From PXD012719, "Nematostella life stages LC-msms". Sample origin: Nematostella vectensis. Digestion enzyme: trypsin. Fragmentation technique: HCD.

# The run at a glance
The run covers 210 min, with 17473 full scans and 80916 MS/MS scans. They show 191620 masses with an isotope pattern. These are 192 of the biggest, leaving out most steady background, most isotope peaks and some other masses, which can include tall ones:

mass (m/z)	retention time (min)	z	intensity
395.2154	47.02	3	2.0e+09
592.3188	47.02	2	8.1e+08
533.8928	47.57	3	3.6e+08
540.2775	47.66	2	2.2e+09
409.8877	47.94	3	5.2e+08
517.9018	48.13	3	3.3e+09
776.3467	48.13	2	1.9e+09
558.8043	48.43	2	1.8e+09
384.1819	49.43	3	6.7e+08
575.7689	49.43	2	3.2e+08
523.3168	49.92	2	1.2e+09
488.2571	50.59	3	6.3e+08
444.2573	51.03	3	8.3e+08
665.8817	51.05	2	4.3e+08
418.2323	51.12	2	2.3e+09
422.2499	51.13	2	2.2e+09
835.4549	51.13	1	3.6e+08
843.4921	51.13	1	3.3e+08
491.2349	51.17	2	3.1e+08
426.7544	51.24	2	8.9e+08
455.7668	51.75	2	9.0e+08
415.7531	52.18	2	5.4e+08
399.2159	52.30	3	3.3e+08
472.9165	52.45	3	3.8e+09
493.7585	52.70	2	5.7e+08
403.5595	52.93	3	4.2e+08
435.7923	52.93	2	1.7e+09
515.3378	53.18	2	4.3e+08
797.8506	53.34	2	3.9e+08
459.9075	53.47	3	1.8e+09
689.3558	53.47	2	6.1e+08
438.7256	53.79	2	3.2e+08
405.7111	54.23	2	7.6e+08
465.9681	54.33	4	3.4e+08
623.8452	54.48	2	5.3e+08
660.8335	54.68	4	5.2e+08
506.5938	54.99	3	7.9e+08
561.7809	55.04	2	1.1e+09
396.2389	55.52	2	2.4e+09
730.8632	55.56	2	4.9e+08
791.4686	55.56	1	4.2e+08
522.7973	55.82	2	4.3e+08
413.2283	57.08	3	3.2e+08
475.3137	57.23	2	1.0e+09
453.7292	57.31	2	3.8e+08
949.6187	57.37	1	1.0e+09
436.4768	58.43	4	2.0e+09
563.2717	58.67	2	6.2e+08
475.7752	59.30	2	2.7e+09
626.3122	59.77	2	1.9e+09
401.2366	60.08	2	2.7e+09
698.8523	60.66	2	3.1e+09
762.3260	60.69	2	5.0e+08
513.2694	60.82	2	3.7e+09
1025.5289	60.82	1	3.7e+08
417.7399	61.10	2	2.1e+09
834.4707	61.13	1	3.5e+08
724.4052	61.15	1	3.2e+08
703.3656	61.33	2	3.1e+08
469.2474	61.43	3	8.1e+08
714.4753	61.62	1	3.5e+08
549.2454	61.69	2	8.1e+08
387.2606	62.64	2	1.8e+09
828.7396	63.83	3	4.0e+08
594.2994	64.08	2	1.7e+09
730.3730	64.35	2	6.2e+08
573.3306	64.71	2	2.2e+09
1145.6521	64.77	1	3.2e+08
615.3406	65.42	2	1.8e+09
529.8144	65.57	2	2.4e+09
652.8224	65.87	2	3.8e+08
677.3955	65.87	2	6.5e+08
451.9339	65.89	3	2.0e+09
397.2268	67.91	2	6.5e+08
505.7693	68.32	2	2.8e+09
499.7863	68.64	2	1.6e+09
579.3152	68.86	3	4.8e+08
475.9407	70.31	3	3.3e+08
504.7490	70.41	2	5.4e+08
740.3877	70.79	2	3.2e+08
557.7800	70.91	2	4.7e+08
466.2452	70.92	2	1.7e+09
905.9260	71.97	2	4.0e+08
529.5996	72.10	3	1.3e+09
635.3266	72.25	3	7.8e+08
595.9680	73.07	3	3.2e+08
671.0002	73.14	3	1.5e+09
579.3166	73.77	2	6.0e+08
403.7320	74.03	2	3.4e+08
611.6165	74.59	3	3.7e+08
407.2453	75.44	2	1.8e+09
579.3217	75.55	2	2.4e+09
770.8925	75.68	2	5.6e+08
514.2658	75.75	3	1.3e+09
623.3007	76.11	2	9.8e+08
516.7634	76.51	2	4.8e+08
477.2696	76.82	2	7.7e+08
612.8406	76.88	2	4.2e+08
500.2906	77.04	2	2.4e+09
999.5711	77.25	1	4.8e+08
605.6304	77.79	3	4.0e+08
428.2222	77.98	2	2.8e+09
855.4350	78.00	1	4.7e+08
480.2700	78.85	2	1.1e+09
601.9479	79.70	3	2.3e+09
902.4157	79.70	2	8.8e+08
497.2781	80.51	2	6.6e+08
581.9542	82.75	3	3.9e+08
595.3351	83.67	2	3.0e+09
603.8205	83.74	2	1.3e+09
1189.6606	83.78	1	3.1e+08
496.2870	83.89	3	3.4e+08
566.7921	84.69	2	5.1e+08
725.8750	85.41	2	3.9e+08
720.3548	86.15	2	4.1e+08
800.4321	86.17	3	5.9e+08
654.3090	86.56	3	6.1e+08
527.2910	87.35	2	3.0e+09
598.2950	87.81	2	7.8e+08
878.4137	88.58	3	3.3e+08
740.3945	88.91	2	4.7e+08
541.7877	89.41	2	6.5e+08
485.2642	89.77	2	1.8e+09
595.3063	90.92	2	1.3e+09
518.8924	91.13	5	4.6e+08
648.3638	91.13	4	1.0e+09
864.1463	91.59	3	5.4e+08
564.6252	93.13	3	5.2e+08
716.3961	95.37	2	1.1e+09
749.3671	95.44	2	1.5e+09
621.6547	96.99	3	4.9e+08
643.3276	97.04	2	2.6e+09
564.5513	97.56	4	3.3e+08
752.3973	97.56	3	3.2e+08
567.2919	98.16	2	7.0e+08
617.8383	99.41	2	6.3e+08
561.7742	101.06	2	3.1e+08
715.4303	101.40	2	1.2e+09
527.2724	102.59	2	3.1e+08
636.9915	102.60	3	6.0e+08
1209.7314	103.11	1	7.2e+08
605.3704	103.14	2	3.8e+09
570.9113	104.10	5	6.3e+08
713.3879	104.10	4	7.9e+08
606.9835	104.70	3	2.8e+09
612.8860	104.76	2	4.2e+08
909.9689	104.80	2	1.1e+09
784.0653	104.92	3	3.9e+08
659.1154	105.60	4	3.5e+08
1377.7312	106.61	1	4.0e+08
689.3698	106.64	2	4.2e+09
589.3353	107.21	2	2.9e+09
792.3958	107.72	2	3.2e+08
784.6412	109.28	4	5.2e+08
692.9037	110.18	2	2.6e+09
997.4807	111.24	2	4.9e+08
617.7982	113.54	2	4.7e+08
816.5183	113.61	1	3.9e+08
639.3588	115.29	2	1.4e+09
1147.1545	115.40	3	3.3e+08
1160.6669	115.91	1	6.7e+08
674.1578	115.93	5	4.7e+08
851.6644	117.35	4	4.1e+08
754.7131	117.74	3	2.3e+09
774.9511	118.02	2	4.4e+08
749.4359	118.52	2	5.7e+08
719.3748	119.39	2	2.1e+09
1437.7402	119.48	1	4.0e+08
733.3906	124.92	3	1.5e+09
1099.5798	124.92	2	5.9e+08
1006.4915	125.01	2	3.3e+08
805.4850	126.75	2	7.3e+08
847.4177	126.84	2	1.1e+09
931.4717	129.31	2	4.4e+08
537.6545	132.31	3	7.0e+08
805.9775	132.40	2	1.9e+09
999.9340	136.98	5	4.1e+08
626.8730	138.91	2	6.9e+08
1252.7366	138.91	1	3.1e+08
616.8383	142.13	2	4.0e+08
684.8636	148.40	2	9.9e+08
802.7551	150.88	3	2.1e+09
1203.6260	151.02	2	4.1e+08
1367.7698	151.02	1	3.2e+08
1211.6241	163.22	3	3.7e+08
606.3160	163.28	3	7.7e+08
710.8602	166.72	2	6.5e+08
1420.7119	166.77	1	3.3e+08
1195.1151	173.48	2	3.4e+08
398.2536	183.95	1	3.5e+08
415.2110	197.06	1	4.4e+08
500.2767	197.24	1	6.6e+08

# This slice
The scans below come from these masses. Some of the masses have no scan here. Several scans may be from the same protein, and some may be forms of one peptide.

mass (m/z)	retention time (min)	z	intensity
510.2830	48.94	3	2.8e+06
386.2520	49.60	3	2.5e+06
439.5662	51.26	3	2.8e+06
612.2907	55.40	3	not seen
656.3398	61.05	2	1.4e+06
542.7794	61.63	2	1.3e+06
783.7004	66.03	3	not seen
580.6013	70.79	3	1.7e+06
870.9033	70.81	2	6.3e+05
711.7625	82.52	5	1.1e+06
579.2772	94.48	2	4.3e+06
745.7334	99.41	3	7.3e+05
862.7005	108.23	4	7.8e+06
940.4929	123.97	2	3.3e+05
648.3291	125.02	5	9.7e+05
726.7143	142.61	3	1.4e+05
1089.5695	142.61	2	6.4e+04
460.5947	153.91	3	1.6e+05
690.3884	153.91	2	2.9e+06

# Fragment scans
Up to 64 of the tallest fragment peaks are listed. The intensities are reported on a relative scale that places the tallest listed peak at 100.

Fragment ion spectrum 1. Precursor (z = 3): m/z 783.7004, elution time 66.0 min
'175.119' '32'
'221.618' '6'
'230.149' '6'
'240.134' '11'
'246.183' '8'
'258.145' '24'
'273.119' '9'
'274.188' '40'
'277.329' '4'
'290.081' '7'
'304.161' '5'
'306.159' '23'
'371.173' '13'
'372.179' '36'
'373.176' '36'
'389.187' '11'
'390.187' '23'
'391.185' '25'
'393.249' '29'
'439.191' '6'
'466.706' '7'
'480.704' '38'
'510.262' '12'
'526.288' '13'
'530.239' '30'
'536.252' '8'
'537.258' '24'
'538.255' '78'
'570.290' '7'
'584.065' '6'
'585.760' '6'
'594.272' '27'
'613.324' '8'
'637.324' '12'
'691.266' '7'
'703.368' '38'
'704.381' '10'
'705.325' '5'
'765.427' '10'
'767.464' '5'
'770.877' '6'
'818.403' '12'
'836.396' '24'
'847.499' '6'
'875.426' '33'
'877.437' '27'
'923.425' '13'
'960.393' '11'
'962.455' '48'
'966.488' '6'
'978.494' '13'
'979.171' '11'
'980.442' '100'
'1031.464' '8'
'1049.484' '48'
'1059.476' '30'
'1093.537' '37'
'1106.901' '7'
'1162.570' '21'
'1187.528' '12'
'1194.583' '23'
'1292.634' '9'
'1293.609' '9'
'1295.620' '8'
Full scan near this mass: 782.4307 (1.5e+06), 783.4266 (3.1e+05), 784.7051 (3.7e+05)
Matches:
- C[+57.0215]ENMRPTAVQLSSGDGTLQER: secure
Interpreted peaks:
175.119: y1
290.081: b2
304.161: y2
480.704: b8^2
530.239: b9^2
585.760: b10-NH3^2
594.272: b10^2
691.266: b5
703.368: y6
818.403: y7
875.426: y8
960.393: b8
962.455: y9
1031.464: y10-H2O
1049.484: y10
1059.476: b9
1162.570: y11
1187.528: b10

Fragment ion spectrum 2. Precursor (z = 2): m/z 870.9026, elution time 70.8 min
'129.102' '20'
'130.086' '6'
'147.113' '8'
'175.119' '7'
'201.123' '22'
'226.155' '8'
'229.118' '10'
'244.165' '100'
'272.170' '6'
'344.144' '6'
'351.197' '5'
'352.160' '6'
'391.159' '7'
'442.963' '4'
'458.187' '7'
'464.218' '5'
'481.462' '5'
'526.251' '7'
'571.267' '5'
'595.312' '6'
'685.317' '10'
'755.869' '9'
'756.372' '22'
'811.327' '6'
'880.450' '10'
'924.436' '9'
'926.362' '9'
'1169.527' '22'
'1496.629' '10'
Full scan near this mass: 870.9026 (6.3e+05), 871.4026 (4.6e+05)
Matches:
- DLDNIC[+57.0215]EGEVHVDPK selected as M+1: secure
Interpreted peaks:
129.102: y1-H2O
130.086: y1-NH3
147.113: y1
201.123: a2
226.155: y2-H2O
229.118: b2
244.165: y2
344.144: b3
352.160: internal HVD
458.187: b4
571.267: b5
595.312: y5
880.450: y8
1169.527: y10
1496.629: b13

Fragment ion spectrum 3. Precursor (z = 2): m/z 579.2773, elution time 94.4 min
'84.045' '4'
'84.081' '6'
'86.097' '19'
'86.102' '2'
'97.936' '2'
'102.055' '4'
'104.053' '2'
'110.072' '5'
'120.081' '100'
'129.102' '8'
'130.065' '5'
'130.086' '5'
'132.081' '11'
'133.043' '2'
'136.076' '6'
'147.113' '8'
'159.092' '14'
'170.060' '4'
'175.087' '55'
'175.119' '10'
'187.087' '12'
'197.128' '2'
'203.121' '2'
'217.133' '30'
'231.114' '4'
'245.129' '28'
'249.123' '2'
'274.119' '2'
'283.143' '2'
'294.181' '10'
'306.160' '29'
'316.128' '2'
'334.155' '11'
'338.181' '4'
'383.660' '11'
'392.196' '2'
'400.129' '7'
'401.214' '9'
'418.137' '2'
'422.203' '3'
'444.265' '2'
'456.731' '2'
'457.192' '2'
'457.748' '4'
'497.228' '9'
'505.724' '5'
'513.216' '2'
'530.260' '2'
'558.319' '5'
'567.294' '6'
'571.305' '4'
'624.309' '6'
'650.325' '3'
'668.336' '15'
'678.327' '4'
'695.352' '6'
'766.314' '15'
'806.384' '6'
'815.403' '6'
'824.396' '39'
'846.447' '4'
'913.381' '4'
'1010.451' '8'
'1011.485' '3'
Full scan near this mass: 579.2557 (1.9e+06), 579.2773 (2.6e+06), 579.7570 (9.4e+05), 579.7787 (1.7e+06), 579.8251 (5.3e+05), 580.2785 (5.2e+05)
Matches:
- FWEQC[+57.0215]IFK: secure
Interpreted peaks:
84.045: imm. E-H2O
84.081: imm. K-NH3
86.097: imm. L/I
102.055: imm. E
120.081: imm. F
129.102: y1-H2O
130.086: y1-NH3
133.043: imm. C(cam)
147.113: y1
159.092: imm. W
274.119: internal C[+57.0215]I
294.181: y2
306.160: a2
316.128: internal WE
334.155: b2
400.129: internal EQC[+57.0215]-H2O
418.137: internal EQC[+57.0215]
497.228: y7-NH3^2
567.294: y4
678.327: y5-NH3
695.352: y5
806.384: y6-H2O
824.396: y6

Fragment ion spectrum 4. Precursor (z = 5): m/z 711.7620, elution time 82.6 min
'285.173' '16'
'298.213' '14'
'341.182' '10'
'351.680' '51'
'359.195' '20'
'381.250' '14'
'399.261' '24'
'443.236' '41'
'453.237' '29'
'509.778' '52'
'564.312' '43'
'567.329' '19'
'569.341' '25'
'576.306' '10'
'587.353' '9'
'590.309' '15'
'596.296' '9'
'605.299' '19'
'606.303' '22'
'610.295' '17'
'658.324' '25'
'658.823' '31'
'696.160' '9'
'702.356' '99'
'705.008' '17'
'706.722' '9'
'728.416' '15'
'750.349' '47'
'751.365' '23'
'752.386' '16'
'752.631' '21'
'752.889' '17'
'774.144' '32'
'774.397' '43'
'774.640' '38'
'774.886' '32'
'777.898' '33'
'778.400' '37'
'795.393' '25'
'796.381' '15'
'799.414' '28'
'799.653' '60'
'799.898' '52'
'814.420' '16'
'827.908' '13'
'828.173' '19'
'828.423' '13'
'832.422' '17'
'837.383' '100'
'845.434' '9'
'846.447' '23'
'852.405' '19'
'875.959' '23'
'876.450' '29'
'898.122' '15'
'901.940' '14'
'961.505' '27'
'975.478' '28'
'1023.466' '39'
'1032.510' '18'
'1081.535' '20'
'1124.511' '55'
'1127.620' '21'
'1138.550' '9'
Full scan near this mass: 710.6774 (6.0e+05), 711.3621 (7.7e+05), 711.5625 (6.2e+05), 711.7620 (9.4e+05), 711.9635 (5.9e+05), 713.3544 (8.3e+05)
Matches:
- VQIKFPDRSPAGEEPVVNGDGEHLDPEAPISPR selected as M+2: uncertain
Interpreted peaks:
285.173: y5^2
569.341: y5
752.386: y7-NH3
777.898: b14^2
778.400: b14^2 iso1
852.405: y16^2
875.959: b16^2
901.940: y17^2

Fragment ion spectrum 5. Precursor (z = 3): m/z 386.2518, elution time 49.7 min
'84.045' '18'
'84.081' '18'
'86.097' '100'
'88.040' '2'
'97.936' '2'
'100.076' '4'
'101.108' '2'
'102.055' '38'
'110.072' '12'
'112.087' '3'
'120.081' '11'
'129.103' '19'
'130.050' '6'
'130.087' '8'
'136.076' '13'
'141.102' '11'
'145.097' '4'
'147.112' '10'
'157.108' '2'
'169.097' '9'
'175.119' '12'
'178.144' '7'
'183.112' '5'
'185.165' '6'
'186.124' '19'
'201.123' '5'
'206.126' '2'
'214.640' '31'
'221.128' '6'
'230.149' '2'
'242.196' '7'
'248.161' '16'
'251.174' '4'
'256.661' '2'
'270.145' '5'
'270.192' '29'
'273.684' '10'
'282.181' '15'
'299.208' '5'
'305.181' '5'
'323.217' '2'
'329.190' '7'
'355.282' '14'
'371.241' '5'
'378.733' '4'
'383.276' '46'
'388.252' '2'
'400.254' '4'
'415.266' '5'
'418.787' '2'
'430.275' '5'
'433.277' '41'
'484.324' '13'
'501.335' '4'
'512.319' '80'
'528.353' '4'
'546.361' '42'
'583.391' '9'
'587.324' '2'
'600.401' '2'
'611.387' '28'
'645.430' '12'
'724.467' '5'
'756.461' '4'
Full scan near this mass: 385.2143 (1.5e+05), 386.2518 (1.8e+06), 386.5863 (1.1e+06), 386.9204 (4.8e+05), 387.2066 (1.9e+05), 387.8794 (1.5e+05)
Matches:
- RDIIIITGKK: outside chance
Interpreted peaks:
84.081: imm. K-NH3
86.097: imm. L/I
88.040: imm. D
101.108: imm. K
112.087: imm. R-NH3
129.103: y1-H2O
130.087: y1-NH3
147.112: y1
273.684: y5^2
400.254: internal ITGK
415.266: y4-H2O
433.277: y4
528.353: y5-H2O
546.361: y5
583.391: a5
611.387: b5
724.467: b6

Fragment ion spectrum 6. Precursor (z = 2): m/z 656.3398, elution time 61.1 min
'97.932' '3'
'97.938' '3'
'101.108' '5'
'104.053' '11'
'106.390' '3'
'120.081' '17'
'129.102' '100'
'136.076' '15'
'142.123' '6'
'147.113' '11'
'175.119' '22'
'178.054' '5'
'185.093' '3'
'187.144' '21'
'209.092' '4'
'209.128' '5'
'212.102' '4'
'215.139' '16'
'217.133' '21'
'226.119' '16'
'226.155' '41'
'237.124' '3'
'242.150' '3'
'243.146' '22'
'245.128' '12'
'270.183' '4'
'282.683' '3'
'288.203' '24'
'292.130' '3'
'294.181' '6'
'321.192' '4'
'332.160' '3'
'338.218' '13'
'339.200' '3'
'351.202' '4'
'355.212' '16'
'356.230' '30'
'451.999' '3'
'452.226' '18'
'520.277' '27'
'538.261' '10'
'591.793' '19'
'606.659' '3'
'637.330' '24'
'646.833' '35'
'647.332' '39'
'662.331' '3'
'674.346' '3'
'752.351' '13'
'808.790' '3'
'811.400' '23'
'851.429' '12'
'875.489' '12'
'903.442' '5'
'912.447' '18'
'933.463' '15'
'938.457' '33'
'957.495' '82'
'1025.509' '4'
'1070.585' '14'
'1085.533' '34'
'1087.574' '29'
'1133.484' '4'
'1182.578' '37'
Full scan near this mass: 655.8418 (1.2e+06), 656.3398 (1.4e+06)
Matches:
- KPFSVDVAYER selected as M+1: secure
Interpreted peaks:
101.108: a1
120.081: imm. F
136.076: imm. Y
175.119: y1
209.128: b2-NH3
226.155: b2
332.160: internal PFS
355.212: b3-H2O
538.261: y4
591.793: y10^2
637.330: y5
646.833: prec-H2O^2
647.332: prec-NH3^2
674.346: b6
752.351: y6
851.429: y7
938.457: y8
1085.533: y9
1182.578: y10

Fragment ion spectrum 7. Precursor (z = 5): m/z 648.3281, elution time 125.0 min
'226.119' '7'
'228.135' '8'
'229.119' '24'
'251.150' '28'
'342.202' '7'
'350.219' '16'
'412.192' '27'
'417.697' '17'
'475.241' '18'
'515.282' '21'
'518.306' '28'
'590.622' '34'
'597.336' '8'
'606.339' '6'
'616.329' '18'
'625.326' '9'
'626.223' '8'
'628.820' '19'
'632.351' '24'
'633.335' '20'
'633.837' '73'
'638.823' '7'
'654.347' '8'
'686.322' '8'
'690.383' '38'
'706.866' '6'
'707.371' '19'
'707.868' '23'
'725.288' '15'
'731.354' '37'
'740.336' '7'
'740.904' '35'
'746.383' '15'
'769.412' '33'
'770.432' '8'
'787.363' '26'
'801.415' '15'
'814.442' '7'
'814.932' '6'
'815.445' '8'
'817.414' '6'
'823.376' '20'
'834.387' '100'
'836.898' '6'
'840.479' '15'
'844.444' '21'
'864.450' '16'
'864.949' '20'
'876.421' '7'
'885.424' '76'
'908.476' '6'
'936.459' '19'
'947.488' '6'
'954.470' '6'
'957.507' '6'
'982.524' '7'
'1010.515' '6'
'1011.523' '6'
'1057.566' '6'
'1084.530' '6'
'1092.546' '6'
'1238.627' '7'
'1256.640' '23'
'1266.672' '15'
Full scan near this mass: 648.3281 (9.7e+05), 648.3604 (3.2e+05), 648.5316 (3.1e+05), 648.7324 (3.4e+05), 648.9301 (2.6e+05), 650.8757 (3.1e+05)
Matches:
- ESAEAAKIDLLDLVPVTEQMHIPFDYHR: probable
Interpreted peaks:
342.202: internal IDL
417.697: y6^2
475.241: y3
590.622: y14^3
628.820: b12^2
686.322: internal PVTEQM
787.363: y12^2
834.387: y6
836.898: y13^2
876.421: y14-H2O^2
885.424: y14^2
1010.515: b10-H2O
1011.523: b10-H2O iso1
1084.530: y8
1238.627: b12-H2O
1256.640: b12

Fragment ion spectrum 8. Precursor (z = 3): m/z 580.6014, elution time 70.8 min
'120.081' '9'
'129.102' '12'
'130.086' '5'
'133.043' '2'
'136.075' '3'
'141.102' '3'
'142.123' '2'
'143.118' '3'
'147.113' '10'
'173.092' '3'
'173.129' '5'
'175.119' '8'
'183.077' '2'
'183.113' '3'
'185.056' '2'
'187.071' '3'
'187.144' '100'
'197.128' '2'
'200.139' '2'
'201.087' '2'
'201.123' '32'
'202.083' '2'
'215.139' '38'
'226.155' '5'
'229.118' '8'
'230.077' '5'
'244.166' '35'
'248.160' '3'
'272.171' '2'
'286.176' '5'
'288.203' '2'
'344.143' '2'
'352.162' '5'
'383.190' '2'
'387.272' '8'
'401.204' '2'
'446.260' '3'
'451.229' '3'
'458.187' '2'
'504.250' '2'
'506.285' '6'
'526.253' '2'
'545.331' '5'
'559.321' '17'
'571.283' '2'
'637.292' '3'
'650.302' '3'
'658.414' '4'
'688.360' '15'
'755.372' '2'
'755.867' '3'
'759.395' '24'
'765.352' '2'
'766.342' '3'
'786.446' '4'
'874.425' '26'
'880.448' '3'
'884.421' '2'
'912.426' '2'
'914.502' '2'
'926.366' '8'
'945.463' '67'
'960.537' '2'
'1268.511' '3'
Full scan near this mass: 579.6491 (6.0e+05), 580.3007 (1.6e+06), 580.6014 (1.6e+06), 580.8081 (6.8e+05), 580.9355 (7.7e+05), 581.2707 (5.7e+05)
Matches:
- DLDNIC[+57.0215]EGEVHVDPK: secure
Interpreted peaks:
129.102: y1-H2O
130.086: y1-NH3
133.043: imm. C(cam)
147.113: y1
201.123: a2
226.155: y2-H2O
229.118: b2
244.166: y2
344.143: b3
458.187: b4
571.283: b5
880.448: y8

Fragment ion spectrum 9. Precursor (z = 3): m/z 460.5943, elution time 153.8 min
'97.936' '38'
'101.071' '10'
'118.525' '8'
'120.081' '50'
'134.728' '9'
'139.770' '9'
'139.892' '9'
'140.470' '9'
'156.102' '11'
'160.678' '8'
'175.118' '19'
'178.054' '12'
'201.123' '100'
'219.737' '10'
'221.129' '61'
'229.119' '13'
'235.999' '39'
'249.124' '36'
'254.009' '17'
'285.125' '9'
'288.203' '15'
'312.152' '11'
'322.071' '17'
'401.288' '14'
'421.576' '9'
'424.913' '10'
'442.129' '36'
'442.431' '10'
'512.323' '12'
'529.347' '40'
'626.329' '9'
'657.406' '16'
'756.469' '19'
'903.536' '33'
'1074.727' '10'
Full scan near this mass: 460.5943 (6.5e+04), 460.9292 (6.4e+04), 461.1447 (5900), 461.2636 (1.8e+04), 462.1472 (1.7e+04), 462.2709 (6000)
Matches:
- DITFFVQQLLR: secure
Interpreted peaks:
101.071: imm. Q
120.081: imm. F
175.118: y1
201.123: a2
221.129: internal TF-CO
229.119: b2
249.124: internal TF
288.203: y2
312.152: b3-H2O
401.288: y3
512.323: y4-NH3
529.347: y4
657.406: y5
756.469: y6
903.536: y7

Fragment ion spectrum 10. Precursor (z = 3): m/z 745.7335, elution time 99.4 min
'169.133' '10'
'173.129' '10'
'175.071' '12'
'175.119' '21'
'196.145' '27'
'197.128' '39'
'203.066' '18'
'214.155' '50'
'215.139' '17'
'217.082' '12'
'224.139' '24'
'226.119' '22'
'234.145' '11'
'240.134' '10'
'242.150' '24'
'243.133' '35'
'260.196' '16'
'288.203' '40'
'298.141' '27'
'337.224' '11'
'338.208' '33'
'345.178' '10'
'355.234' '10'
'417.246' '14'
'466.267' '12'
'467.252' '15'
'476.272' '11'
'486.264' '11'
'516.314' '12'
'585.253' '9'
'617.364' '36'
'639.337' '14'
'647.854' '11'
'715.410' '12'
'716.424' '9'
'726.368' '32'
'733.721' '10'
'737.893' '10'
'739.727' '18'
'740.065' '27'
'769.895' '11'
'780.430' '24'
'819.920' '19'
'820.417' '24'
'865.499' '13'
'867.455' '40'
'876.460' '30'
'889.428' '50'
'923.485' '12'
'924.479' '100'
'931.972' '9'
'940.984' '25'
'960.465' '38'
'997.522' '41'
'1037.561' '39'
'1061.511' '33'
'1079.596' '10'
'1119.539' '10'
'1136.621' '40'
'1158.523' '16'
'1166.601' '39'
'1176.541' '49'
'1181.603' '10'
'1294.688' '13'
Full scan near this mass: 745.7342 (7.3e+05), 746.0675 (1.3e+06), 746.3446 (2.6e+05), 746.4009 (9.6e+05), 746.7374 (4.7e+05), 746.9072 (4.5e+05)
Matches:
- QLLELTNEKELGSYTVEIR: secure
Interpreted peaks:
175.119: y1
197.128: internal LT-H2O
214.155: a2
215.139: internal LT
224.139: b2-H2O
242.150: b2
243.133: internal LE
288.203: y2
337.224: b3-H2O
338.208: b3-NH3
355.234: b3
417.246: y3
466.267: b4-H2O
467.252: b4-NH3
516.314: y4
617.364: y5
639.337: y11-NH3^2
647.854: y11^2
739.727: prec-H2O^3
740.065: prec-NH3^3
780.430: y6
819.920: y14^2
820.417: y14^2 iso1
867.455: y7
876.460: y15^2
923.485: b8-H2O
924.479: y8
931.972: y16-H2O^2
940.984: y16^2
997.522: y17^2
1037.561: y9
1166.601: y10
1181.603: b10-NH3
1294.688: y11

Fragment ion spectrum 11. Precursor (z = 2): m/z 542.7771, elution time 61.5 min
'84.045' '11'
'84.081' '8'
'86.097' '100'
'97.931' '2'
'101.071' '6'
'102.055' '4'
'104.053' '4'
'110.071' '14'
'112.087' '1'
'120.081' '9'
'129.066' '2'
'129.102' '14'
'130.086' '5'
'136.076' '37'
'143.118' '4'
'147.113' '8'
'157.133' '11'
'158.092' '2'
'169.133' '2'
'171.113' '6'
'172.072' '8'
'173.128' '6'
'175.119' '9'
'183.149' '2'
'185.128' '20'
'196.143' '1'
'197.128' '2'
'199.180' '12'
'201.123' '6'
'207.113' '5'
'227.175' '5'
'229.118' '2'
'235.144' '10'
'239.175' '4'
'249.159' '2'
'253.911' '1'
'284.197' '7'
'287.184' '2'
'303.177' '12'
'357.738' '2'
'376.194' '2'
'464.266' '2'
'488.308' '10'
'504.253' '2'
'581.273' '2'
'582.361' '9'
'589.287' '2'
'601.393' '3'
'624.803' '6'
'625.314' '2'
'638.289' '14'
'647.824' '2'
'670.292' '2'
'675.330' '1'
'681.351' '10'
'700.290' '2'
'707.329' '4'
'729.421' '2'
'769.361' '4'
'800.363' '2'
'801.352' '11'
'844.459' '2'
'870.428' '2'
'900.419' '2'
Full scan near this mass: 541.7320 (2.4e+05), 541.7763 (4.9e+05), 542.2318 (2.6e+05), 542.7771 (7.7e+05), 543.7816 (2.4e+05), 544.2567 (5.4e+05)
Matches:
- LAVYGYDQR: secure
Interpreted peaks:
84.045: imm. Q-NH3
86.097: imm. L/I
101.071: imm. Q
112.087: imm. R-NH3
136.076: imm. Y
143.118: internal AV-CO
157.133: a2
158.092: y1-NH3
171.113: internal AV
175.119: y1
185.128: b2
284.197: b3
303.177: y2
581.273: y4
638.289: y5
801.352: y6
900.419: y7

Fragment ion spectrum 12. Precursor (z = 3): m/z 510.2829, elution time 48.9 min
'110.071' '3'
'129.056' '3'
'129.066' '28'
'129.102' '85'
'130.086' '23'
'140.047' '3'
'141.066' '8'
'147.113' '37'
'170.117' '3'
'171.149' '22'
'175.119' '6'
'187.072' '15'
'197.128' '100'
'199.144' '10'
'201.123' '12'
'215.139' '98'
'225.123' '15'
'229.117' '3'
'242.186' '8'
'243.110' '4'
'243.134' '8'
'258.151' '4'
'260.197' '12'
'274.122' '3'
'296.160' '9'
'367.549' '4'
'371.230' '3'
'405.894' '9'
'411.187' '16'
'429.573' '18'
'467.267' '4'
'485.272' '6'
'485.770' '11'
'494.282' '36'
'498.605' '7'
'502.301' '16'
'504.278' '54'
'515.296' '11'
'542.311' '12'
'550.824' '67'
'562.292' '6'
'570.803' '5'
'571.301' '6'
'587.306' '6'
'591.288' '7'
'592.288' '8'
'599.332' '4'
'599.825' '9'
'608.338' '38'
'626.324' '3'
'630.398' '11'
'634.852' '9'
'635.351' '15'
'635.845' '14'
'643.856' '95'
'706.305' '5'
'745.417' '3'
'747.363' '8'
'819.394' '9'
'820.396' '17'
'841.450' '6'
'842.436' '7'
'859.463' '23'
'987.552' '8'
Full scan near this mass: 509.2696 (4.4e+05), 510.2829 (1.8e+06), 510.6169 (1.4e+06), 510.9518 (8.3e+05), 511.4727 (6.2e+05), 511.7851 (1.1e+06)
Matches:
- QNSIAQEKLEQLK: outside chance
Interpreted peaks:
129.102: y1-H2O
130.086: y1-NH3
147.113: y1
242.186: y2-H2O
243.110: b2
260.197: y2
371.230: y3-NH3
504.278: prec-H2O^3
562.292: b10-H2O^2
571.301: b10^2
626.324: b11-H2O^2
634.852: y11-H2O^2
635.351: y11-NH3^2

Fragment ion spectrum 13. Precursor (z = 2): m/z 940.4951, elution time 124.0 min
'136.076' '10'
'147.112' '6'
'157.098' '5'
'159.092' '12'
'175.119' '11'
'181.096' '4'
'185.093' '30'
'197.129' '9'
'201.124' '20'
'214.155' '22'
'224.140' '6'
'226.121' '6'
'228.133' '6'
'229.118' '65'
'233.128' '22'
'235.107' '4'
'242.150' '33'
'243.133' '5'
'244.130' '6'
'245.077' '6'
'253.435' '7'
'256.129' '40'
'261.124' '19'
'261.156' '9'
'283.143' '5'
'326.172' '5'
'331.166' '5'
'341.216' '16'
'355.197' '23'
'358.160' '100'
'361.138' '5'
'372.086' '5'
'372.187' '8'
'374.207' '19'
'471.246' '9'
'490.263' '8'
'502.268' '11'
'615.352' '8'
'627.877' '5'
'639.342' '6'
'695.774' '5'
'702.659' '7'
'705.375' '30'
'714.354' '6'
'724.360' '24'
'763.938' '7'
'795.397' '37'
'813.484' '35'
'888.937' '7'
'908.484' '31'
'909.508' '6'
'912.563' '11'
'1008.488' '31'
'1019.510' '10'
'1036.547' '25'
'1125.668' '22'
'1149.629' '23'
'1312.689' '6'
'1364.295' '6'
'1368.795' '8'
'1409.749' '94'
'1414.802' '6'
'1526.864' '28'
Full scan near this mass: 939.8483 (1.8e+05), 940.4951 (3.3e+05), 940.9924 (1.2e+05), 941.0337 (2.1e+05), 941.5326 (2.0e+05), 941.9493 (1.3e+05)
Matches:
- LDELPYLQIASFTQNK: secure
Interpreted peaks:
136.076: imm. Y
147.112: y1
201.124: a2
214.155: internal LQ-CO
229.118: b2
233.128: internal PY-CO
235.107: internal SF
242.150: internal LQ
243.133: internal EL
244.130: y2-NH3
245.077: internal DE
261.124: internal PY
261.156: y2
358.160: b3
372.187: y3-NH3
374.207: internal LPY
471.246: b4
490.263: y4
502.268: internal PYLQ
615.352: internal PYLQI
705.375: y12^2
724.360: y6
795.397: y7
908.484: y8
1019.510: y9-NH3
1036.547: y9
1149.629: y10
1312.689: y11
1409.749: y12

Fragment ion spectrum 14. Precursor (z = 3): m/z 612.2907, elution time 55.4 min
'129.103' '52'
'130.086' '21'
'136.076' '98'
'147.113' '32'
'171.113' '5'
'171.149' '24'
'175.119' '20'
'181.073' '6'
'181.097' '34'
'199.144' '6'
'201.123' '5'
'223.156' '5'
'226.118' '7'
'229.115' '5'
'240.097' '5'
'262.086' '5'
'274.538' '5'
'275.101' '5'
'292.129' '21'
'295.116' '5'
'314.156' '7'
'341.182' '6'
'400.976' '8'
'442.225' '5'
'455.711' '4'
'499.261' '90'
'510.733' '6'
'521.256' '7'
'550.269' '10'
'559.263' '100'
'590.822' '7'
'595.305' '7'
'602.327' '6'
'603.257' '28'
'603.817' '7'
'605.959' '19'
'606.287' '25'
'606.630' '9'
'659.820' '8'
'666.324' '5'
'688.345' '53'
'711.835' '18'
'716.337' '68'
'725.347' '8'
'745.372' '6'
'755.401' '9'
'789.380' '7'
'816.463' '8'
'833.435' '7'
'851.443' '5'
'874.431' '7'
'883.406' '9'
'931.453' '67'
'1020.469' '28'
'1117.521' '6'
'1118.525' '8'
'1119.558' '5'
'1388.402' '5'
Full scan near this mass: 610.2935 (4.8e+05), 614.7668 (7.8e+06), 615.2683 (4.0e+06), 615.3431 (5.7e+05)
Matches:
- EREMGIPPEQSMETAK selected as M+2: probable
Interpreted peaks:
129.103: y1-H2O
130.086: y1-NH3
147.113: y1
201.123: y2-NH3
510.733: y9^2
559.263: y10^2
603.257: b5
688.345: a6
716.337: b6
1020.469: y9
1117.521: y10
1118.525: y10 iso1

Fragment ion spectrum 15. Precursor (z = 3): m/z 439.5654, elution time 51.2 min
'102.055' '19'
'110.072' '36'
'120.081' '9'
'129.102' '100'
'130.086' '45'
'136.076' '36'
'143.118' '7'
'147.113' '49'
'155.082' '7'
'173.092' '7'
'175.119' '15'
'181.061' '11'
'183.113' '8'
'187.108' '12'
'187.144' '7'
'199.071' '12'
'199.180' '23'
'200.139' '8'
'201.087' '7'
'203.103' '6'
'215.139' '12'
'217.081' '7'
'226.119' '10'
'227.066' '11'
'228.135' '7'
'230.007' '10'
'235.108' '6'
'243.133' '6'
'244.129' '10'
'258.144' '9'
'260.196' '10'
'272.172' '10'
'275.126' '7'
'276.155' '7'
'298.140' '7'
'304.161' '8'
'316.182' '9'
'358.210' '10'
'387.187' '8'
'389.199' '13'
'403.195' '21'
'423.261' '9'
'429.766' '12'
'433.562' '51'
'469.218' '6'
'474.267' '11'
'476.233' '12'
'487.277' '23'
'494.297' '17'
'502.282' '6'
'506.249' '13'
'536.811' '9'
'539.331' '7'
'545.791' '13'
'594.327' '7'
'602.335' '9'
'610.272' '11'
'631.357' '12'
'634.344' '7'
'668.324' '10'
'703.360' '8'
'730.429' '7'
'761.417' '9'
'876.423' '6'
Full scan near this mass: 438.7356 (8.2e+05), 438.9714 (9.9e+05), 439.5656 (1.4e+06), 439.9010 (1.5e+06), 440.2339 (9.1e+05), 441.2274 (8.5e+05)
Matches:
- EDVDKVHAYLK: secure
Interpreted peaks:
102.055: a1
110.072: imm. H
129.102: y1-H2O
130.086: y1-NH3
136.076: imm. Y
147.113: y1
217.081: a2
227.066: b2-H2O
235.108: internal AY
244.129: internal DK
260.196: y2
316.182: y5^2
358.210: y9^3
403.195: b7-H2O^2
423.261: y3
429.766: y7^2
433.562: prec-H2O^3
487.277: y8^2
494.297: y4
536.811: y9^2
594.327: y10^2
631.357: y5
668.324: b6-H2O
730.429: y6
876.423: b8-H2O

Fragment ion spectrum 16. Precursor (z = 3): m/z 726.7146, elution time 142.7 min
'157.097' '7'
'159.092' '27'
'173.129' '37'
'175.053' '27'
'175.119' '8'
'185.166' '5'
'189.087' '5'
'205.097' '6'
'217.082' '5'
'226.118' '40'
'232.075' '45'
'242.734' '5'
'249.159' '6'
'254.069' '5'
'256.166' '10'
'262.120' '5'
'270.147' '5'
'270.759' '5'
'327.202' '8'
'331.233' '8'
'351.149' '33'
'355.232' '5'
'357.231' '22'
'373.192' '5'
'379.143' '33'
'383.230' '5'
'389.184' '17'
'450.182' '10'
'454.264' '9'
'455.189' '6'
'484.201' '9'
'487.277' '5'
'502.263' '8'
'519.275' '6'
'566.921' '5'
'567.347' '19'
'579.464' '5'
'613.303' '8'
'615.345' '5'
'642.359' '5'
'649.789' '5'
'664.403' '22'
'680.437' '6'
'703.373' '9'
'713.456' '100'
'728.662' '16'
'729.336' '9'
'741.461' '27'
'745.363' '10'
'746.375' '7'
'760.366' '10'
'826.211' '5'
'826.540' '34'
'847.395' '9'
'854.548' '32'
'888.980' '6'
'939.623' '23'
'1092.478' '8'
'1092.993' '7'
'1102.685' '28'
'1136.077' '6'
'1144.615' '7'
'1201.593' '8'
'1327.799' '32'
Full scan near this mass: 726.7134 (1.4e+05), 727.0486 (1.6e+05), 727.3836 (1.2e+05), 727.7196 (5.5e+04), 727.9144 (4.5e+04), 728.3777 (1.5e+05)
Matches:
- [+43.0058]-MGFAGNTEPQYILPTAIAIK: probable
Interpreted peaks:
175.053: b1
205.097: internal GF
226.118: internal PQ
232.075: b2
256.166: internal AIA
270.147: internal PTA
331.233: y3
351.149: a3
357.231: y7^2
379.143: b3
383.230: internal LPTA
389.184: internal PQY
450.182: b4
454.264: internal PTAIA
502.263: internal PQYI
567.347: internal PTAIAI
664.403: y12^2
713.456: y7
826.540: y8
939.623: y9
1102.685: y10
1327.799: y12

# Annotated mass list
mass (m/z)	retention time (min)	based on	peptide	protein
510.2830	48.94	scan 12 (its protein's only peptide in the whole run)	QNSIAQEKLEQLK (only a guess)	HAUS augmin-like complex subunit 5 (A7RTM5), if the peptide is right (rests on one peptide)
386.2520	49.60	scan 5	RDIIIITGKK (only a guess)	K Homology domain-containing protein (A7SFJ6), if the peptide is right
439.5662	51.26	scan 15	EDVDKVHAYLK	K Homology domain-containing protein (A7SFJ6)
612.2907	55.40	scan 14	EREMGIPPEQSMETAK selected as M+2	Actin-related protein 3 (A7S3B3)
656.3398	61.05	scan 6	KPFSVDVAYER selected as M+1	Actin-related protein 3 (A7S3B3)
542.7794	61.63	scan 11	LAVYGYDQR	Inositol 2-dehydrogenase (A7SEM4)
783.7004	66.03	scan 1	C[+57.0215]ENMRPTAVQLSSGDGTLQER	Inositol 2-dehydrogenase (A7SEM4)
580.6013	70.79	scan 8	DLDNIC[+57.0215]EGEVHVDPK	K Homology domain-containing protein (A7SFJ6)
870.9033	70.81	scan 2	DLDNIC[+57.0215]EGEVHVDPK selected as M+1	K Homology domain-containing protein (A7SFJ6)
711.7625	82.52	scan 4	VQIKFPDRSPAGEEPVVNGDGEHLDPEAPISPR selected as M+2 (uncertain)	K Homology domain-containing protein (A7SFJ6), if the peptide is right
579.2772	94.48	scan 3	FWEQC[+57.0215]IFK	Actin-related protein 3 (A7S3B3)
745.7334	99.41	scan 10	QLLELTNEKELGSYTVEIR	K Homology domain-containing protein (A7SFJ6)
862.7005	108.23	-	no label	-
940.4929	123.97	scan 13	LDELPYLQIASFTQNK	Leucine-rich repeat-containing protein 23 (A7REV6)
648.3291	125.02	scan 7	ESAEAAKIDLLDLVPVTEQMHIPFDYHR	K Homology domain-containing protein (A7SFJ6)
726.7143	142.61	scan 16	[+43.0058]-MGFAGNTEPQYILPTAIAIK	Actin-related protein 3 (A7S3B3)
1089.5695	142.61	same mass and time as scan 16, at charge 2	[+43.0058]-MGFAGNTEPQYILPTAIAIK	Actin-related protein 3 (A7S3B3)
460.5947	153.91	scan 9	DITFFVQQLLR	Actin-related protein 3 (A7S3B3)
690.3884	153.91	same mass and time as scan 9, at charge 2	DITFFVQQLLR	Actin-related protein 3 (A7S3B3)

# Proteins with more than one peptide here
- Scans 1 and 11: 2 peptides of Inositol 2-dehydrogenase (NEMVEDRAFT_v1g169715, A7SEM4). These scans cover residues 238-246 and 258-278 of its 339 residues.
- Scans 2, 7, 8, 10 and 15: 4 peptides of K Homology domain-containing protein (NEMVEDRAFT_v1g211503, A7SFJ6). These scans cover residues 460-470, 614-632, 695-709 and 848-875 of its 1175 residues. Scans 4 and 5 may belong here too.
- Scans 3, 6, 9, 14 and 16: 5 peptides of Actin-related protein 3 (NEMVEDRAFT_v1g165941, A7S3B3). These scans cover residues 19-38, 92-99, 199-225 and 265-275 of its 418 residues.